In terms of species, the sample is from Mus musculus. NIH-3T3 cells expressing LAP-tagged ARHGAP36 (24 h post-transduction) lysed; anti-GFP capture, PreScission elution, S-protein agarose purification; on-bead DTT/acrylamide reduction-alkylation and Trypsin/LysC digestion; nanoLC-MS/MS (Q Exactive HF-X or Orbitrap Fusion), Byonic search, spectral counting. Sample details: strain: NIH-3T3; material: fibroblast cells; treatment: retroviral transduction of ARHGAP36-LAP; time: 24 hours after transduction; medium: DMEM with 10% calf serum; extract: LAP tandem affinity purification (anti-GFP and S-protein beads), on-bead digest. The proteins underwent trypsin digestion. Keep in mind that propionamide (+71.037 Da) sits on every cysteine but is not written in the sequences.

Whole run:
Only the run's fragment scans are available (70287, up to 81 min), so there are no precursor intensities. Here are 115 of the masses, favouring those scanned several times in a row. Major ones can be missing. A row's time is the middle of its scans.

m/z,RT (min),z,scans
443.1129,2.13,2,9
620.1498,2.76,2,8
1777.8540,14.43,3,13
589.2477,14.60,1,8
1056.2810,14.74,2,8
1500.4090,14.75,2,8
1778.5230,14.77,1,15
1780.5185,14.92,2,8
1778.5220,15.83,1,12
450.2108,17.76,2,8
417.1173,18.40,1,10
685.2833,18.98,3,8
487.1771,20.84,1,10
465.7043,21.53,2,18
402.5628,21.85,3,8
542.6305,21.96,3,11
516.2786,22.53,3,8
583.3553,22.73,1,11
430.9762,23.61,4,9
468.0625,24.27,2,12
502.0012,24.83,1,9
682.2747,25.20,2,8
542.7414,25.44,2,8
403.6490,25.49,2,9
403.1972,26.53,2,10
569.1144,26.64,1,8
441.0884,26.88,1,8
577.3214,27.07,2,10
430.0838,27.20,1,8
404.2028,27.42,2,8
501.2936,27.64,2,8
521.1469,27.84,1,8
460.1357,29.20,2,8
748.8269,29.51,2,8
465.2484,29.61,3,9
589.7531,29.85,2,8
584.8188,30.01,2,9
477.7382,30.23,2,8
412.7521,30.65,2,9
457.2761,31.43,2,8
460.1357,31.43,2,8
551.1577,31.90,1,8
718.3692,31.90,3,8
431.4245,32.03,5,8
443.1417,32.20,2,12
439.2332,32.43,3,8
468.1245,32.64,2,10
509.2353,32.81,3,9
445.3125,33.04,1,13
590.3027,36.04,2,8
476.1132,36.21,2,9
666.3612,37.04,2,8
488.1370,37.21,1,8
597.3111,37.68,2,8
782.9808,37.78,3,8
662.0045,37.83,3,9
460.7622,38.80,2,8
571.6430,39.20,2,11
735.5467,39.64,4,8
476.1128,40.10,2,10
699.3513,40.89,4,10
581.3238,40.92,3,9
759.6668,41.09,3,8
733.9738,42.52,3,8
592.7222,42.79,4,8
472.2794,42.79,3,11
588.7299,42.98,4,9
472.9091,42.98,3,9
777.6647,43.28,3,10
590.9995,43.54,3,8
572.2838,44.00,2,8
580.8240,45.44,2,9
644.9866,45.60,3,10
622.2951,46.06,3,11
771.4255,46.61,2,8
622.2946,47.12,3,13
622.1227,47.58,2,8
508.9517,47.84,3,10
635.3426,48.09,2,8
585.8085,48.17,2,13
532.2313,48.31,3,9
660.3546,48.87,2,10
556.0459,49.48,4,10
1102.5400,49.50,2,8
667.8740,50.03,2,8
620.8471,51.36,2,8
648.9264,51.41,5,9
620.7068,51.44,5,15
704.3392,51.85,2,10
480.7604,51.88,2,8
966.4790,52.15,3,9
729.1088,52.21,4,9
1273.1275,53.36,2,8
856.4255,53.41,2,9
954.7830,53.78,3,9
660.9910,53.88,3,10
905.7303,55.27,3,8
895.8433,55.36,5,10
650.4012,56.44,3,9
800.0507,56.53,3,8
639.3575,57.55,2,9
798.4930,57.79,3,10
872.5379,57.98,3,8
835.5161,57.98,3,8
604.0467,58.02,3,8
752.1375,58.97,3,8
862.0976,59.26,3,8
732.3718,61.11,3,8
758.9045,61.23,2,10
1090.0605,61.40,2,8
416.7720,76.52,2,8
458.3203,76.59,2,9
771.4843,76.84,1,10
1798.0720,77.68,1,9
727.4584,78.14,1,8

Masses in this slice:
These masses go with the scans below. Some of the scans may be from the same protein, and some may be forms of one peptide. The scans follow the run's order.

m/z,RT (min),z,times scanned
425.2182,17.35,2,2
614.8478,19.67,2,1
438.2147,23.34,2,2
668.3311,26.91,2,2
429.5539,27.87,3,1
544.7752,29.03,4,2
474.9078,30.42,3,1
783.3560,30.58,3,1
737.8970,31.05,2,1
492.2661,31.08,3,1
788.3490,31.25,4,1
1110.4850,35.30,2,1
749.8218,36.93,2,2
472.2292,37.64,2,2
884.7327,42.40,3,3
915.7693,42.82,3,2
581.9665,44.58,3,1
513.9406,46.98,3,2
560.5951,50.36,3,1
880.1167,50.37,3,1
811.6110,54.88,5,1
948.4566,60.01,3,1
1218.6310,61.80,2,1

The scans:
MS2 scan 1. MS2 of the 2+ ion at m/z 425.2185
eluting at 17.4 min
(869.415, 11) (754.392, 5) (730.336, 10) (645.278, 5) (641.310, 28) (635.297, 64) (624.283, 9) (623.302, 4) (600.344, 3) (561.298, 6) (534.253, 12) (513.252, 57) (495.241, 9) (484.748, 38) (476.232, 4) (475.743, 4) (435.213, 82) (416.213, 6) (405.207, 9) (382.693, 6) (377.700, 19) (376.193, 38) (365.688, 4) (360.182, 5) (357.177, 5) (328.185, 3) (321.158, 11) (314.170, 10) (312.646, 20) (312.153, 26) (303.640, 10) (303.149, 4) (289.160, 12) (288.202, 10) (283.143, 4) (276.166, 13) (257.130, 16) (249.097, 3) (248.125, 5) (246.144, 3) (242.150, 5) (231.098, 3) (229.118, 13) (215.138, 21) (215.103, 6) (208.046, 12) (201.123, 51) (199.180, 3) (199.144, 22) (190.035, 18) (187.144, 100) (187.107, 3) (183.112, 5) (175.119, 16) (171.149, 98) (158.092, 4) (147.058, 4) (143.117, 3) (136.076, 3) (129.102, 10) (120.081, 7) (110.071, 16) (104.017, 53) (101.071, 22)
What it could be:
* TLTEETR - 0.99
Fragment matches: y(1) at 175.119, y(2) at 276.166, y(3) at 405.207, y(4) at 534.253, y(5) at 635.297, b(2) at 215.138, y(1)-NH3 at 158.092, y(6)-H2O++ at 365.688, a(2) at 187.144, parent-H2O++ at 416.213

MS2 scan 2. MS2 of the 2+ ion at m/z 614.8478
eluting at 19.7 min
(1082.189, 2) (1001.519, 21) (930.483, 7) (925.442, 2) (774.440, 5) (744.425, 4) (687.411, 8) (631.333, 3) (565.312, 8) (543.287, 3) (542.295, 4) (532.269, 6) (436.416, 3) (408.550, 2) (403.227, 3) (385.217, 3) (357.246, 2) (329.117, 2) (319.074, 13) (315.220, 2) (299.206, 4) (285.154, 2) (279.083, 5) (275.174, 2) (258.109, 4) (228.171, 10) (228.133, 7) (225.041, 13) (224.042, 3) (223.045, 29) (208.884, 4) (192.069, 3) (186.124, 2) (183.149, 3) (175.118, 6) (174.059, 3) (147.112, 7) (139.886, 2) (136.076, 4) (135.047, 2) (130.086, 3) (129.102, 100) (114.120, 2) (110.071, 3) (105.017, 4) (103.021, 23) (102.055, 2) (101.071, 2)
What it could be:
* VKAGELVEQQK - 0.99
Fragment matches: y(1) at 147.112, y(2) at 275.174, y(3) at 403.227, y(4) at 532.269, y(5) at 631.333, y(6) at 744.425, y(8) at 930.483, y(9) at 1001.519, y(10)++ at 565.312, b(2) at 228.171, b(3) at 299.206, y(1)-H2O at 129.102, y(1)-NH3 at 130.086, y(3)-H2O at 385.217, internal AGE at 258.109, imm(Q) at 101.071, imm(E) at 102.055

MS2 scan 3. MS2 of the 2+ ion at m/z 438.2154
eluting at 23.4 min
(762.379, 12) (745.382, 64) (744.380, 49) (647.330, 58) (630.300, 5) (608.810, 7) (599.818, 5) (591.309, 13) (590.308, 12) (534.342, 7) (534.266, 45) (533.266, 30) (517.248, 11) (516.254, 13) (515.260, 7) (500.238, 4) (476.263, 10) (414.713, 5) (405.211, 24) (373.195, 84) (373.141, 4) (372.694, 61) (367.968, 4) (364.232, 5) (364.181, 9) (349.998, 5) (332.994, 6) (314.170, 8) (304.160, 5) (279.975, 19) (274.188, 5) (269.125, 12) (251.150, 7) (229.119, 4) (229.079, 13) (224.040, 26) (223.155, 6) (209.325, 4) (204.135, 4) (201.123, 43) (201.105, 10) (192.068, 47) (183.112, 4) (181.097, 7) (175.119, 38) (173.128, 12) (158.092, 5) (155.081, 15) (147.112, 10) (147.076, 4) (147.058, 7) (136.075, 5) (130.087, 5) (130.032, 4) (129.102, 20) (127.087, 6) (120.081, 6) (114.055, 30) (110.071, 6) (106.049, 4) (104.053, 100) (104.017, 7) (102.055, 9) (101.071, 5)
What it could be:
* MPGNAMVR - 0.99
Fragment matches: y(1) at 175.119, y(2) at 274.188, y(4) at 476.263, y(5) at 590.308, y(6) at 647.330, y(7) at 744.380, y(7)++ at 372.694, y(1)-NH3 at 158.092, y(6)-NH3 at 630.300, y(7)-NH3++ at 364.181, a(2) at 201.105, internal PGN at 269.125, imm(M) at 104.053

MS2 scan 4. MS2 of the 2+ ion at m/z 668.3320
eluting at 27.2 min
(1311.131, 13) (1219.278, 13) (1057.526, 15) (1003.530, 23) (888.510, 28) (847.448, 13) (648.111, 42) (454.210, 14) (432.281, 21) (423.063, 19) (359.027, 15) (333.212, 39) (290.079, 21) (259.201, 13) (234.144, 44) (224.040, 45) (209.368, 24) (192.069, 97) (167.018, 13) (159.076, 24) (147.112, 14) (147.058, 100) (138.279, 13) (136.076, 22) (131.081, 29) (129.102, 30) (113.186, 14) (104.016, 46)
What it could be:
* SACDTGNLAVVSK - 0.99
Fragment matches: y(1) at 147.112, y(2) at 234.144, y(3) at 333.212, y(4) at 432.281, y(9) at 888.510, y(10) at 1003.530, b(2) at 159.076, y(1)-H2O at 129.102, a(2) at 131.081

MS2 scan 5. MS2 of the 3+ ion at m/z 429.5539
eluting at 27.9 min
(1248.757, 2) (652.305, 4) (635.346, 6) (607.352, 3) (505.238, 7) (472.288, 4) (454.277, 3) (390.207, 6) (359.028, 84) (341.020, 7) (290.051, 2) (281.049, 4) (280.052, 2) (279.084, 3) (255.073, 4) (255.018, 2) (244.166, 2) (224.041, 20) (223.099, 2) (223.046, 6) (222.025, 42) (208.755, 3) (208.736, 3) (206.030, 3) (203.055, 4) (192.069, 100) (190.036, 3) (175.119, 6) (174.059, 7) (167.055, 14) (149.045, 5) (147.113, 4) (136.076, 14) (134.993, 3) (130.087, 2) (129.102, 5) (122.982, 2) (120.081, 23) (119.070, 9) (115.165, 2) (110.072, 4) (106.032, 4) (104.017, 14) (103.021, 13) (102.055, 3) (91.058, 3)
What it could be:
* RTITYFDSQR - 0.99
Fragment matches: y(1) at 175.119, y(3) at 390.207, y(4) at 505.238, y(5) at 652.305, b(4) at 472.288, b(5) at 635.346, b(4)-H2O at 454.277, a(5) at 607.352, imm(F) at 120.081, imm(Y) at 136.076

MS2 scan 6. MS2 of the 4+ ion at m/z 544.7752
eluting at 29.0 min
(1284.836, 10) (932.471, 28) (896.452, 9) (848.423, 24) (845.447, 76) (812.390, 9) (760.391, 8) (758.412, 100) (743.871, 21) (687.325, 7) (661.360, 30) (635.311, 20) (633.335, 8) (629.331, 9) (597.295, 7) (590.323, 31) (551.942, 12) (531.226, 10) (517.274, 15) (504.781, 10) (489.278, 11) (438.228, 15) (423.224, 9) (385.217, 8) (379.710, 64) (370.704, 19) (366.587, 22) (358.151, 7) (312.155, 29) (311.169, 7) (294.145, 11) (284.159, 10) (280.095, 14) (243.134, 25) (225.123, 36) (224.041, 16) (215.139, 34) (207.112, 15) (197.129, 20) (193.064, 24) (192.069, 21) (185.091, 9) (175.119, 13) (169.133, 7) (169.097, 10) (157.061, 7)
What it could be:
* VERPDSQTNKPPHPSLLSC - 0.90
Fragment matches: y(1) at 193.064, y(2) at 280.095, y(16)++ at 896.452, b(3) at 385.217, b(5) at 597.295, b(7) at 812.390, b(13)++ at 743.871

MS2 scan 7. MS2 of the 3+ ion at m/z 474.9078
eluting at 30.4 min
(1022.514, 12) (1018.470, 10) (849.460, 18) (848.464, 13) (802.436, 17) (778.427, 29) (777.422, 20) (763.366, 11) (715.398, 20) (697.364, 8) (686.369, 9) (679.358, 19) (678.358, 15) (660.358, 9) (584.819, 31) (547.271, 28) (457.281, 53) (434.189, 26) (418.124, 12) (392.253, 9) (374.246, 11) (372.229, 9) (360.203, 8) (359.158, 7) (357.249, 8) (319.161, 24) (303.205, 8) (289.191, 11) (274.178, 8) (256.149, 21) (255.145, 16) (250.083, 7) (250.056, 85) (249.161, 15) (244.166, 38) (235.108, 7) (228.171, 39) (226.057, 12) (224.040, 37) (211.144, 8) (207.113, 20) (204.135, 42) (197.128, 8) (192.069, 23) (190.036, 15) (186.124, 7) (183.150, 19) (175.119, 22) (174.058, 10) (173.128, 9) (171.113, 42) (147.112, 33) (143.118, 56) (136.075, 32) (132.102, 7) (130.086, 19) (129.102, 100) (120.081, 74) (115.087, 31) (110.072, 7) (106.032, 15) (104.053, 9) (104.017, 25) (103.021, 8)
What it could be:
* LYKDDQLLDDGK - 0.99
Fragment matches: y(1) at 147.112, y(2) at 204.135, y(3) at 319.161, y(4) at 434.189, y(5) at 547.271, y(6) at 660.358, y(9) at 1018.470, b(6) at 763.366, y(1)-H2O at 129.102, y(1)-NH3 at 130.086, y(2)-H2O at 186.124, a(2) at 249.161, imm(Y) at 136.075

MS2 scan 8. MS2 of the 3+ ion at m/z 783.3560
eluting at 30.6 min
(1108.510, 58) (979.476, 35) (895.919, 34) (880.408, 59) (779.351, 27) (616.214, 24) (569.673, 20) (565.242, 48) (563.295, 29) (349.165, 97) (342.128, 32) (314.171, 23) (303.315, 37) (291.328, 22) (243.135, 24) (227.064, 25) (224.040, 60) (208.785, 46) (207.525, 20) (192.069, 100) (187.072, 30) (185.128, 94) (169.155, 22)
What it could be:
* AIEDEGGNPDEIEVTSECNKK - 0.90
Fragment matches: y(4) at 563.295, y(7) at 880.408, y(8) at 979.476, y(9) at 1108.510, y(16)++ at 895.919, b(2) at 185.128, b(3) at 314.171, internal PDE at 342.128

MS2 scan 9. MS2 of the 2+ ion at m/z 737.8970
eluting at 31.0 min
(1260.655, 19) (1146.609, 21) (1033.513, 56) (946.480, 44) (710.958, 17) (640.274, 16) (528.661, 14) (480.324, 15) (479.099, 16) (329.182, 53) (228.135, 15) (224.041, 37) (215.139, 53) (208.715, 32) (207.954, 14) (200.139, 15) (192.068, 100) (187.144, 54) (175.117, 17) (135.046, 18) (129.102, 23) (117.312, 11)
What it could be:
* TLNLSGNELKTER - 0.90
Fragment matches: y(1) at 175.117, y(8) at 946.480, y(9) at 1033.513, y(10) at 1146.609, y(11) at 1260.655, b(2) at 215.139, b(3) at 329.182, a(2) at 187.144, internal LN-CO at 200.139, internal LN at 228.135

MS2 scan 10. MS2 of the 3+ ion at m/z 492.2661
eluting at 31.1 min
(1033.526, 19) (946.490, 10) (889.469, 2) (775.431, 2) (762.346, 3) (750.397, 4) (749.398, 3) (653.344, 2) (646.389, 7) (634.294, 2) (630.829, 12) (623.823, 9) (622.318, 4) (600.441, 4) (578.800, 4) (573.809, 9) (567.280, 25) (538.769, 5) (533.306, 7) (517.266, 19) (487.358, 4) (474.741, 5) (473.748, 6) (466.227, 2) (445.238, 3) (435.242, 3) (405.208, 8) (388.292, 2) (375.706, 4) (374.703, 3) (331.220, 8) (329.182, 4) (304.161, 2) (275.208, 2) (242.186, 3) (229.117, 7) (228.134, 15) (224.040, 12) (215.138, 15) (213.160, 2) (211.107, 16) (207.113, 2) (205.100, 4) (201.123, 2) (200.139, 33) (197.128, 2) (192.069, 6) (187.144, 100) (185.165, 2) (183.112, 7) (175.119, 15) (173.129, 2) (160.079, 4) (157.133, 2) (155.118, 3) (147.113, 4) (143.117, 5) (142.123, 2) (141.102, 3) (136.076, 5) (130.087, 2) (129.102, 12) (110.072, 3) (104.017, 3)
The same neutral mass as scan 9, in a different charge state and at about the same time. Shared peaks include that scan's b(2), b(3), y(1), y(8) and y(9).
What it could be:
* TLNLSGNELKTER - 0.99
Fragment matches: y(1) at 175.119, y(2) at 304.161, y(3) at 405.208, y(4) at 533.306, y(5) at 646.389, y(6) at 775.431, y(7) at 889.469, y(7)++ at 445.238, y(8) at 946.490, y(8)++ at 473.748, y(9) at 1033.526, y(9)++ at 517.266, y(10)++ at 573.809, y(11)++ at 630.829, b(2) at 215.138, b(3) at 329.182, y(11)-NH3++ at 622.318, b(2)-H2O at 197.128, a(2) at 187.144, internal LS-CO at 173.129, internal LS-H2O at 183.112, internal LN-CO at 200.139, internal LS at 201.123, internal LN at 228.134, internal LK at 242.186
Looks chimeric with: AYRDQQLLVLKK (3+), giving y(1) at 147.113, y(2) at 275.208, y(3) at 388.292, y(4) at 487.358, y(5) at 600.441, b(5) at 634.294, b(6) at 762.346

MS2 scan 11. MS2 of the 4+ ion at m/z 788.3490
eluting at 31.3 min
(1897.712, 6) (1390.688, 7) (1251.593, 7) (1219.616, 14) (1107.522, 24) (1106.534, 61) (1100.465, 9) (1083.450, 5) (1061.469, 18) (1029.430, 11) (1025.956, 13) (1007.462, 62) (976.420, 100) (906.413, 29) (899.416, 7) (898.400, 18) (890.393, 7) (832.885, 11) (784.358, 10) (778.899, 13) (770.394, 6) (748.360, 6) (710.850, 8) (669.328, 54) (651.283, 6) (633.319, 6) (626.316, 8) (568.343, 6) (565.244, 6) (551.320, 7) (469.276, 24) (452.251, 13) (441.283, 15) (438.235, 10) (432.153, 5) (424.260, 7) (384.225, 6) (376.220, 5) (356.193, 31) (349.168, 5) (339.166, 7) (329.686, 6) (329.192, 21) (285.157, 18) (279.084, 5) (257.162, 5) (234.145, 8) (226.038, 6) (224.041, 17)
What it could be:
* SGRGGSGVQSSR(+28.03)FEEDDGDVAMNDPQDGPR - 0.15
* SGR(+28.03)GGSGVQSSRFEEDDGDVAMNDPQDGPR - 0.15
* something unlisted - 0.70
The site of the modification is ambiguous.
Fragment matches, taking the likeliest candidate: y(3) at 329.192, y(6) at 669.328, y(7) at 784.358, y(8) at 898.400, y(9) at 1029.430, y(10) at 1100.465, b(14)++ at 710.850, b(16)++ at 832.885, b(17)++ at 890.393, b(19)++ at 976.420, b(19)+++ at 651.283, b(20)++ at 1025.956, b(21)++ at 1061.469, y(10)-NH3 at 1083.450, internal GVQ at 285.157, internal AMND at 432.153

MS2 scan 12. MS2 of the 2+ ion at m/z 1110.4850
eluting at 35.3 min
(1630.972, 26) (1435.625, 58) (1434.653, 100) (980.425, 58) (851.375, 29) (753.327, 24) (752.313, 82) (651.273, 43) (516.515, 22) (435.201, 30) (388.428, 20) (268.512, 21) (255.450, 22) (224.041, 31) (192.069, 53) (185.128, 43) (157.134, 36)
Relative to scan 8, the neutral mass is about 128.09 Da lighter. Recurring here: that scan's b(2). Moved by the same mass: that scan's y(4) to 435.201 (y(3) here), y(7) to 752.313 (y(6) here), y(9) to 980.425 (y(8) here).
What it could be:
* AIEDEGGNPDEIEVTSECNK - 0.90
Fragment matches: y(3) at 435.201, y(5) at 651.273, y(6) at 752.313, y(8) at 980.425, y(12) at 1434.653, b(2) at 185.128, a(2) at 157.134

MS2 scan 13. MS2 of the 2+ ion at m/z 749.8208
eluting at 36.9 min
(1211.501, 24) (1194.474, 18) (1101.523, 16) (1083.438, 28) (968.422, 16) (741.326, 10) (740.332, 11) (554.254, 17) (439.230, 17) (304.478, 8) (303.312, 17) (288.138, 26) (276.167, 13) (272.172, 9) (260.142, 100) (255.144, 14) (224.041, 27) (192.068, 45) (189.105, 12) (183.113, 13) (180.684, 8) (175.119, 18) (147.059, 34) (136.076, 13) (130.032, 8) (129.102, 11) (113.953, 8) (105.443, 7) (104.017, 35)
What it could be:
* CLQDNNWDYTR - 0.99
Fragment matches: y(1) at 175.119, y(2) at 276.167, y(3) at 439.230, y(4) at 554.254, y(5) at 740.332, y(7) at 968.422, y(8) at 1083.438, y(9) at 1211.501, b(2) at 288.138, y(9)-NH3 at 1194.474, a(1) at 147.059, a(2) at 260.142, imm(Y) at 136.076

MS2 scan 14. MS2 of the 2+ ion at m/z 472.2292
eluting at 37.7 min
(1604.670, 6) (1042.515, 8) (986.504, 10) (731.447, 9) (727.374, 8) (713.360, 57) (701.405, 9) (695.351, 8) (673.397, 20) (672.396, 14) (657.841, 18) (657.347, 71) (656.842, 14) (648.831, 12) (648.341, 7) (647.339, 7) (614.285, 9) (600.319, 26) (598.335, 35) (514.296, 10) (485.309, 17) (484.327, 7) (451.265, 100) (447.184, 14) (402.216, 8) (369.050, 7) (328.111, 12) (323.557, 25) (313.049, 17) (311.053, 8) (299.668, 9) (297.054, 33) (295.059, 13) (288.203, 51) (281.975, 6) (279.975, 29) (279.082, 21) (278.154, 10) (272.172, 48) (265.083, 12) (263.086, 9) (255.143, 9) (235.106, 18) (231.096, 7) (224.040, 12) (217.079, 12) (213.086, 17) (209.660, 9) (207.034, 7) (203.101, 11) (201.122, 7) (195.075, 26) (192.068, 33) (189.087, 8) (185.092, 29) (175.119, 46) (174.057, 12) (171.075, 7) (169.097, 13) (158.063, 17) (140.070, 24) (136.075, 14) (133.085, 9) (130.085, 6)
What it could be:
* ETDFYLR - 0.99
Fragment matches: y(1) at 175.119, y(2) at 288.203, y(3) at 451.265, y(4) at 598.335, y(4)++ at 299.668, y(5) at 713.360, b(2) at 231.096, y(5)-H2O at 695.351, b(2)-H2O at 213.086, b(3)-H2O at 328.111, a(2) at 203.101, imm(Y) at 136.075

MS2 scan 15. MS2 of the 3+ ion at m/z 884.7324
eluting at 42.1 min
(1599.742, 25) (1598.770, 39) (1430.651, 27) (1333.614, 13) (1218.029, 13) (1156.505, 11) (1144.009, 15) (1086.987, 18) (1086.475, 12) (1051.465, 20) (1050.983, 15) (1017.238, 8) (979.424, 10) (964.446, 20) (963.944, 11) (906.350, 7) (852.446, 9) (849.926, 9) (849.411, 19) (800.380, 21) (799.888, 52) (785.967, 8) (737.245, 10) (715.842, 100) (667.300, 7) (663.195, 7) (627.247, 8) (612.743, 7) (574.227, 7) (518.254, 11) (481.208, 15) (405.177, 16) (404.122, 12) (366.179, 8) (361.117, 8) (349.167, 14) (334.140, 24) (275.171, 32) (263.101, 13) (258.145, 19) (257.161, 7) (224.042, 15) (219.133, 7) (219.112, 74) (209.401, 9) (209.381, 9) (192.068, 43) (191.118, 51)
What it could be:
* FAFDACNDVPAPPKESSASEGADQK - 0.99
Fragment matches: y(2) at 275.171, y(5) at 518.254, y(10) at 979.424, y(13) at 1333.614, y(14) at 1430.651, y(14)++ at 715.842, y(16) at 1598.770, y(16)++ at 799.888, y(17)++ at 849.411, y(19)++ at 963.944, y(20)++ at 1050.983, y(22)++ at 1144.009, b(2) at 219.112, b(3) at 366.179, b(4) at 481.208, y(2)-H2O at 257.161, y(2)-NH3 at 258.145, a(2) at 191.118, internal FD at 263.101, internal AFD at 334.140, internal DAC at 361.117, internal CND at 404.122, internal AFDA at 405.177, y(19)++ M+1 at 964.446

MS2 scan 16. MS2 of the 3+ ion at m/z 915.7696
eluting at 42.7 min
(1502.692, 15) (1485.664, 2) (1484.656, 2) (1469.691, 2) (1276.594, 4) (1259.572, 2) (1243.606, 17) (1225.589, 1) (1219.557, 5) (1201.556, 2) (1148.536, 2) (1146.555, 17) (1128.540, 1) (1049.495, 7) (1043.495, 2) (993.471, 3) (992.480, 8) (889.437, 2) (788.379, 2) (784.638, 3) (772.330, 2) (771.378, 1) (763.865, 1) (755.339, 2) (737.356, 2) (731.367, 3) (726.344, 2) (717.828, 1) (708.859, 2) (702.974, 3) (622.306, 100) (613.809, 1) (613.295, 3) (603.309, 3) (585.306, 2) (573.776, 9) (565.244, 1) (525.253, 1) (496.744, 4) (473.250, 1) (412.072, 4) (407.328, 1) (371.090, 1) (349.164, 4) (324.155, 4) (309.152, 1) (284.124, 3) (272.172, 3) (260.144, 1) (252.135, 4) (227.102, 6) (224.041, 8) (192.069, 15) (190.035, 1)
What it could be:
* MKETIQGTGSWGPEPPGPGTTYSNPR - 0.99
Fragment matches: y(2) at 272.172, y(4) at 473.250, y(6) at 737.356, y(9) at 992.480, y(9)++ at 496.744, y(10) at 1049.495, y(10)++ at 525.253, y(11) at 1146.555, y(11)++ at 573.776, y(12) at 1243.606, y(12)++ at 622.306, y(14) at 1469.691, y(15)++ at 763.865, y(22)++ at 1128.540, b(2) at 260.144, b(5) at 603.309, b(6) at 731.367, b(8) at 889.437, b(11) at 1219.557, b(12) at 1276.594, b(14) at 1502.692, y(12)-H2O at 1225.589, y(12)-H2O++ at 613.295, y(14)-H2O++ at 726.344, y(15)-NH3++ at 755.339, b(5)-H2O at 585.306, b(7)-NH3 at 771.378, b(11)-H2O at 1201.556, b(12)-NH3 at 1259.572, b(14)-H2O at 1484.656, b(14)-NH3 at 1485.664, internal PE at 227.102, internal PPG at 252.135, internal GPE at 284.124, internal PEP at 324.155

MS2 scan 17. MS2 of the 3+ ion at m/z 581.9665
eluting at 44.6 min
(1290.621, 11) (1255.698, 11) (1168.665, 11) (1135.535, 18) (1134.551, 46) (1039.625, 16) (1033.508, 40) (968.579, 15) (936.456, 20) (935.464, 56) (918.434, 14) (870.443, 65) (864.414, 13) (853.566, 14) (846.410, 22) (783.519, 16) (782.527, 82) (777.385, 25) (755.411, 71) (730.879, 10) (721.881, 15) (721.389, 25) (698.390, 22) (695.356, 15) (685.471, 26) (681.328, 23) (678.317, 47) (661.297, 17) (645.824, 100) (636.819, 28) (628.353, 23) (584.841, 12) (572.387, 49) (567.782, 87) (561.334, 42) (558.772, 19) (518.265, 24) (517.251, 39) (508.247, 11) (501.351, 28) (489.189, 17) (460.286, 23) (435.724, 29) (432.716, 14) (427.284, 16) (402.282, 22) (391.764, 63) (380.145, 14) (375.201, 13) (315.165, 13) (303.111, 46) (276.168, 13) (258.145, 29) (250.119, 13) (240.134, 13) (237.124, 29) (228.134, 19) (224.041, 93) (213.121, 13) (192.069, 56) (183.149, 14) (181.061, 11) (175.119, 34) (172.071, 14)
What it could be:
* CQWSEADAPLAVVKR - 0.99
Fragment matches: y(1) at 175.119, y(3) at 402.282, y(4) at 501.351, y(5) at 572.387, y(6) at 685.471, y(7) at 782.527, y(7)++ at 391.764, y(8) at 853.566, y(8)++ at 427.284, y(9) at 968.579, y(10) at 1039.625, y(11) at 1168.665, y(11)++ at 584.841, y(12) at 1255.698, y(12)++ at 628.353, y(13)++ at 721.389, b(2) at 303.111, b(3) at 489.189

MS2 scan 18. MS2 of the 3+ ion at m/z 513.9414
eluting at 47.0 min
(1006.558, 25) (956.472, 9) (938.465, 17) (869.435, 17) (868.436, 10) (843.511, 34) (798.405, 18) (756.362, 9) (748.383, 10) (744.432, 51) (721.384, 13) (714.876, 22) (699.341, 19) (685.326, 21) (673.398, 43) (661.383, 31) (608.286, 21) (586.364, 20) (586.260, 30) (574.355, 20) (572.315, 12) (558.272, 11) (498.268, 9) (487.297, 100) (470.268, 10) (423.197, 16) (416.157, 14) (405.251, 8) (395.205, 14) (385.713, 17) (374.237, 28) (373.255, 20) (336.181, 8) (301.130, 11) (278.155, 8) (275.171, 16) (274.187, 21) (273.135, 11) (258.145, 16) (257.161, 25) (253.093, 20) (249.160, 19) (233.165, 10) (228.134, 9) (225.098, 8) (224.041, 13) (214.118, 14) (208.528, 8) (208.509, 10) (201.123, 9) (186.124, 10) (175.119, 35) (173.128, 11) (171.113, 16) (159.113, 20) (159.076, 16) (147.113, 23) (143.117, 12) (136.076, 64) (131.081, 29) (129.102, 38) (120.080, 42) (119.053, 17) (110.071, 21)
What it could be:
* LYKLDDMSSIVQK - 0.99
Fragment matches: y(1) at 147.113, y(2) at 275.171, y(3) at 374.237, y(5) at 574.355, y(6) at 661.383, b(3) at 405.251, b(6) at 748.383, y(1)-H2O at 129.102, y(2)-H2O at 257.161, y(2)-NH3 at 258.145, a(2) at 249.160, imm(Y) at 136.076
Looks chimeric with: LGIDHYVASVNVVR (3+), giving b(2) at 171.113, y(1) at 175.119, y(2) at 274.187, y(3) at 373.255, y(4) at 487.297, y(5) at 586.364, y(6) at 673.398, b(6) at 699.341, y(7) at 744.432

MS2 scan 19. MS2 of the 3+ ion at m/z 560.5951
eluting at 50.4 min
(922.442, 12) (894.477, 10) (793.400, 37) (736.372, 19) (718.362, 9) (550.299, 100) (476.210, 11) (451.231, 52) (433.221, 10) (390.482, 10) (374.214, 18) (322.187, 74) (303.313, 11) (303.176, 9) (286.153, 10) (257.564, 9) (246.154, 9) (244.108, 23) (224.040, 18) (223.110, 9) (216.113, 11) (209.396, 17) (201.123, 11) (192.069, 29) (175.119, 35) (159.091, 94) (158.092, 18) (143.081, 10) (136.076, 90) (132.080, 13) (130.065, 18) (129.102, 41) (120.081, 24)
What it could be:
* YSKDYTEGWVEFR - 0.99
Fragment matches: y(1) at 175.119, y(2) at 322.187, y(3) at 451.231, y(4) at 550.299, y(5) at 736.372, y(6) at 793.400, y(7) at 922.442, y(1)-NH3 at 158.092, y(3)-H2O at 433.221, y(5)-H2O at 718.362, b(4)-H2O at 476.210, a(2) at 223.110, internal GW-CO at 216.113, internal GW at 244.108, internal WV at 286.153, imm(F) at 120.081, imm(Y) at 136.076, imm(W) at 159.091

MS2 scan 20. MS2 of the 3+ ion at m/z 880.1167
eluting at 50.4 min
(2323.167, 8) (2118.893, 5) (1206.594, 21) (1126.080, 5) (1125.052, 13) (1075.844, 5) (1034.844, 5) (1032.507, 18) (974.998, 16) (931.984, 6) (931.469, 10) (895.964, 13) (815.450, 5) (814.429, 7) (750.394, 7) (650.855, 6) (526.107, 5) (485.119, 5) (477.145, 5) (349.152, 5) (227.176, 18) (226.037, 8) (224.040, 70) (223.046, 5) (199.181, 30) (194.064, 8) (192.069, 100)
What it could be:
* LIYGQDSAYQSIAHYRPISNVSR - 0.90
Fragment matches: y(13)++ at 750.394, y(14)++ at 814.429, y(15)++ at 895.964, y(16)++ at 931.469, y(17)++ at 974.998, y(18)++ at 1032.507, y(20)++ at 1125.052, y(21)++ at 1206.594, b(2) at 227.176, a(2) at 199.181, internal YGQ at 349.152

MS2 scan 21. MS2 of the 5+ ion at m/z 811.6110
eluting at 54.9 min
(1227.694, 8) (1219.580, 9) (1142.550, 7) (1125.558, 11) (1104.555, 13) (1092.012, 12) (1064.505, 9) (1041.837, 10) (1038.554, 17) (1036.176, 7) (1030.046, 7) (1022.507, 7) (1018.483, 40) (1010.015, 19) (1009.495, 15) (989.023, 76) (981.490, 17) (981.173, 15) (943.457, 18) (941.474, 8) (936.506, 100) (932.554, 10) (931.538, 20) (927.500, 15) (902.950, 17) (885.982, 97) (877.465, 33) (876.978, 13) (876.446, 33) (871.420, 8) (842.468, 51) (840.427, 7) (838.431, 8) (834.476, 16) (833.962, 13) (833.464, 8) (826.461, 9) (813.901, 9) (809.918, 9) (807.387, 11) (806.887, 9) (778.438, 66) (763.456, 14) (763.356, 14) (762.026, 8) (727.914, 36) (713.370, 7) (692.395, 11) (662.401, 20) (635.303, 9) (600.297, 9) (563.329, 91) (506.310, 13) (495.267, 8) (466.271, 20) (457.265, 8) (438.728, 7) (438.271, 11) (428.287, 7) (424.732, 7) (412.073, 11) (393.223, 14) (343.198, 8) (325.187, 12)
What it could be:
* LYKDDQLLDDGKTLGECGFTSQTARPQAPATVGLAFR - 0.99
Fragment matches: y(3) at 393.223, y(4) at 506.310, y(5) at 563.329, y(6) at 662.401, y(8) at 834.476, y(9) at 931.538, y(9)++ at 466.271, y(12) at 1227.694, y(13)++ at 692.395, y(14)++ at 727.914, y(15)++ at 778.438, y(16)++ at 842.468, y(17)++ at 885.982, y(18)++ at 936.506, y(20)++ at 1038.554, y(29)+++ at 1022.507, b(5) at 635.303, b(6) at 763.356, b(7) at 876.446, b(7)++ at 438.728, b(8)++ at 495.267, b(9) at 1104.555, b(10) at 1219.580, b(14)++ at 809.918, b(15)++ at 838.431, b(16)++ at 902.950, b(18)++ at 1018.483, b(19)++ at 1092.012, b(20)++ at 1142.550, b(20)+++ at 762.026, b(28)+++ at 1041.837, y(9)-H2O++ at 457.265, y(16)-H2O++ at 833.464, y(16)-NH3++ at 833.962, y(17)-H2O++ at 876.978, y(17)-NH3++ at 877.465, y(18)-H2O++ at 927.500, y(20)-NH3++ at 1030.046

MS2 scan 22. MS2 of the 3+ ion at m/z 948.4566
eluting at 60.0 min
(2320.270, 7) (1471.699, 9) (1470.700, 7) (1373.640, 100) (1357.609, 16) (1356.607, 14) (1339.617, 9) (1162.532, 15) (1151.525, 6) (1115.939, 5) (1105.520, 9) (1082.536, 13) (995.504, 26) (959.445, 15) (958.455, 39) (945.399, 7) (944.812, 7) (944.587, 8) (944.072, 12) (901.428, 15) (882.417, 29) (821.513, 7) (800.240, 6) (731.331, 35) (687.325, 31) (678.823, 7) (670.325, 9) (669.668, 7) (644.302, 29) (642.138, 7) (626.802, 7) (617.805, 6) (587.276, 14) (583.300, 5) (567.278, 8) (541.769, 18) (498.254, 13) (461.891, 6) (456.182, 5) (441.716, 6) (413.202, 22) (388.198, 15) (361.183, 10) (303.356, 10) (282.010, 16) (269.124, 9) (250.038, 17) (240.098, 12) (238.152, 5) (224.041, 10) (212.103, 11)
What it could be:
* SPLDPDSGLLSCTLPNGFGGLSGPEGER - 0.98
Fragment matches: y(3) at 361.183, y(5) at 587.276, y(6) at 644.302, y(7) at 731.331, y(9) at 901.428, y(10) at 958.455, y(11) at 1105.520, y(12) at 1162.532, y(14) at 1373.640, y(14)++ at 687.325, b(4) at 413.202, b(9) at 882.417, b(10) at 995.504, b(11) at 1082.536, b(13) at 1357.609, b(14) at 1470.700, y(14)-NH3 at 1356.607, b(13)-H2O at 1339.617, internal PN at 212.103, internal PNG at 269.124, b(14) M+1 at 1471.699

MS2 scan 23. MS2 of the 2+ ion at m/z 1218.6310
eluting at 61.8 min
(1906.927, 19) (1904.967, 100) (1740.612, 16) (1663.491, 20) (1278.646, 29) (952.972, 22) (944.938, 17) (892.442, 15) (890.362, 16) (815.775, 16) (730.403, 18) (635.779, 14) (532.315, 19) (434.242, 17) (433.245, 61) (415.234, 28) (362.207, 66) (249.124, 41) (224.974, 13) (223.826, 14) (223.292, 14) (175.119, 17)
What it could be:
* TFIAVPASNSGLCIVNDELFVR - 0.90
Fragment matches: y(1) at 175.119, y(7) at 892.442, y(10) at 1278.646, y(17) at 1904.967, y(17)++ at 952.972, b(2) at 249.124, b(3) at 362.207, b(4) at 433.245, b(5) at 532.315, b(4)-H2O at 415.234

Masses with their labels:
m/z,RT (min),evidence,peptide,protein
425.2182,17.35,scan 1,TLTEETR,Atad3a
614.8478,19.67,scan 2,VKAGELVEQQK,Abt1
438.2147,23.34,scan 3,MPGNAMVR,Senp3
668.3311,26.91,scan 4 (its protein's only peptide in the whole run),SACDTGNLAVVSK,Nfx1 (rests on one peptide)
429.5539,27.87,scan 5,RTITYFDSQR,Senp3
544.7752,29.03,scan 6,VERPDSQTNKPPHPSLLSC,Atad3a
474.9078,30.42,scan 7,LYKDDQLLDDGK,Elob
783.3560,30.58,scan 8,AIEDEGGNPDEIEVTSECNKK,Safb
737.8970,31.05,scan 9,TLNLSGNELKTER,Nxf1
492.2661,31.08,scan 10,TLNLSGNELKTER,Nxf1
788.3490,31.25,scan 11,SGRGGSGVQSSR(+28.03)FEEDDGDVAMNDPQDGPR (only a guess),"Nxf1, if the peptide is right"
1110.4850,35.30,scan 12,AIEDEGGNPDEIEVTSECNK,Safb
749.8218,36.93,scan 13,CLQDNNWDYTR,Nxf1
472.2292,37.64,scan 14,ETDFYLR,Abt1
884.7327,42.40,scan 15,FAFDACNDVPAPPKESSASEGADQK,Safb (or a close relative)
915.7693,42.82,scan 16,MKETIQGTGSWGPEPPGPGTTYSNPR,Senp3
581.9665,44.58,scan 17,CQWSEADAPLAVVKR,Safb (or a close relative)
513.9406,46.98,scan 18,LYKLDDMSSIVQK,Nxf1
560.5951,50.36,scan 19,YSKDYTEGWVEFR,Abt1
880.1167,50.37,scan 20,LIYGQDSAYQSIAHYRPISNVSR,Emd
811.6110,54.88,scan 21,LYKDDQLLDDGKTLGECGFTSQTARPQAPATVGLAFR,Elob
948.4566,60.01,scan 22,SPLDPDSGLLSCTLPNGFGGLSGPEGER,Senp3
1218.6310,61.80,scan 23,TFIAVPASNSGLCIVNDELFVR,Nxf1

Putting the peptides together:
- Scans 1 and 6: 2 peptides of ATPase family AAA domain-containing protein 3A (Atad3a, Q925I1). These scans cover residues 117-123 and 573-591 of its 591 residues.
- Scans 2, 14 and 19: 3 peptides of Activator of basal transcription 1 (Abt1, Q9QYL7). These scans cover residues 2-12, 104-116 and 184-190 of its 269 residues.
- Scans 3, 5, 16 and 22: 4 peptides of Sentrin-specific protease 3 (Senp3, Q9EP97). These scans cover residues 1-26, 226-253, 364-371 and 470-479 of its 568 residues.
- Scans 7 and 21: 2 peptides of Elongin-B (Elob, P62869). These scans cover residues 44-80 of its 118 residues.
- Scans 8, 12, 15 and 17: 4 peptides of Scaffold attachment factor B1 (Safb, D3YXK2). These scans cover residues 64-84, 303-317 and 379-403 of its 937 residues. 2 of the peptides could also come from a close relative.
- Scans 9, 10, 13, 18 and 23: 4 peptides of Nuclear RNA export factor 1 (Nxf1, Q99JX7). These scans cover residues 276-288, 294-306, 515-536 and 587-597 of its 618 residues. Scan 11 may belong here too.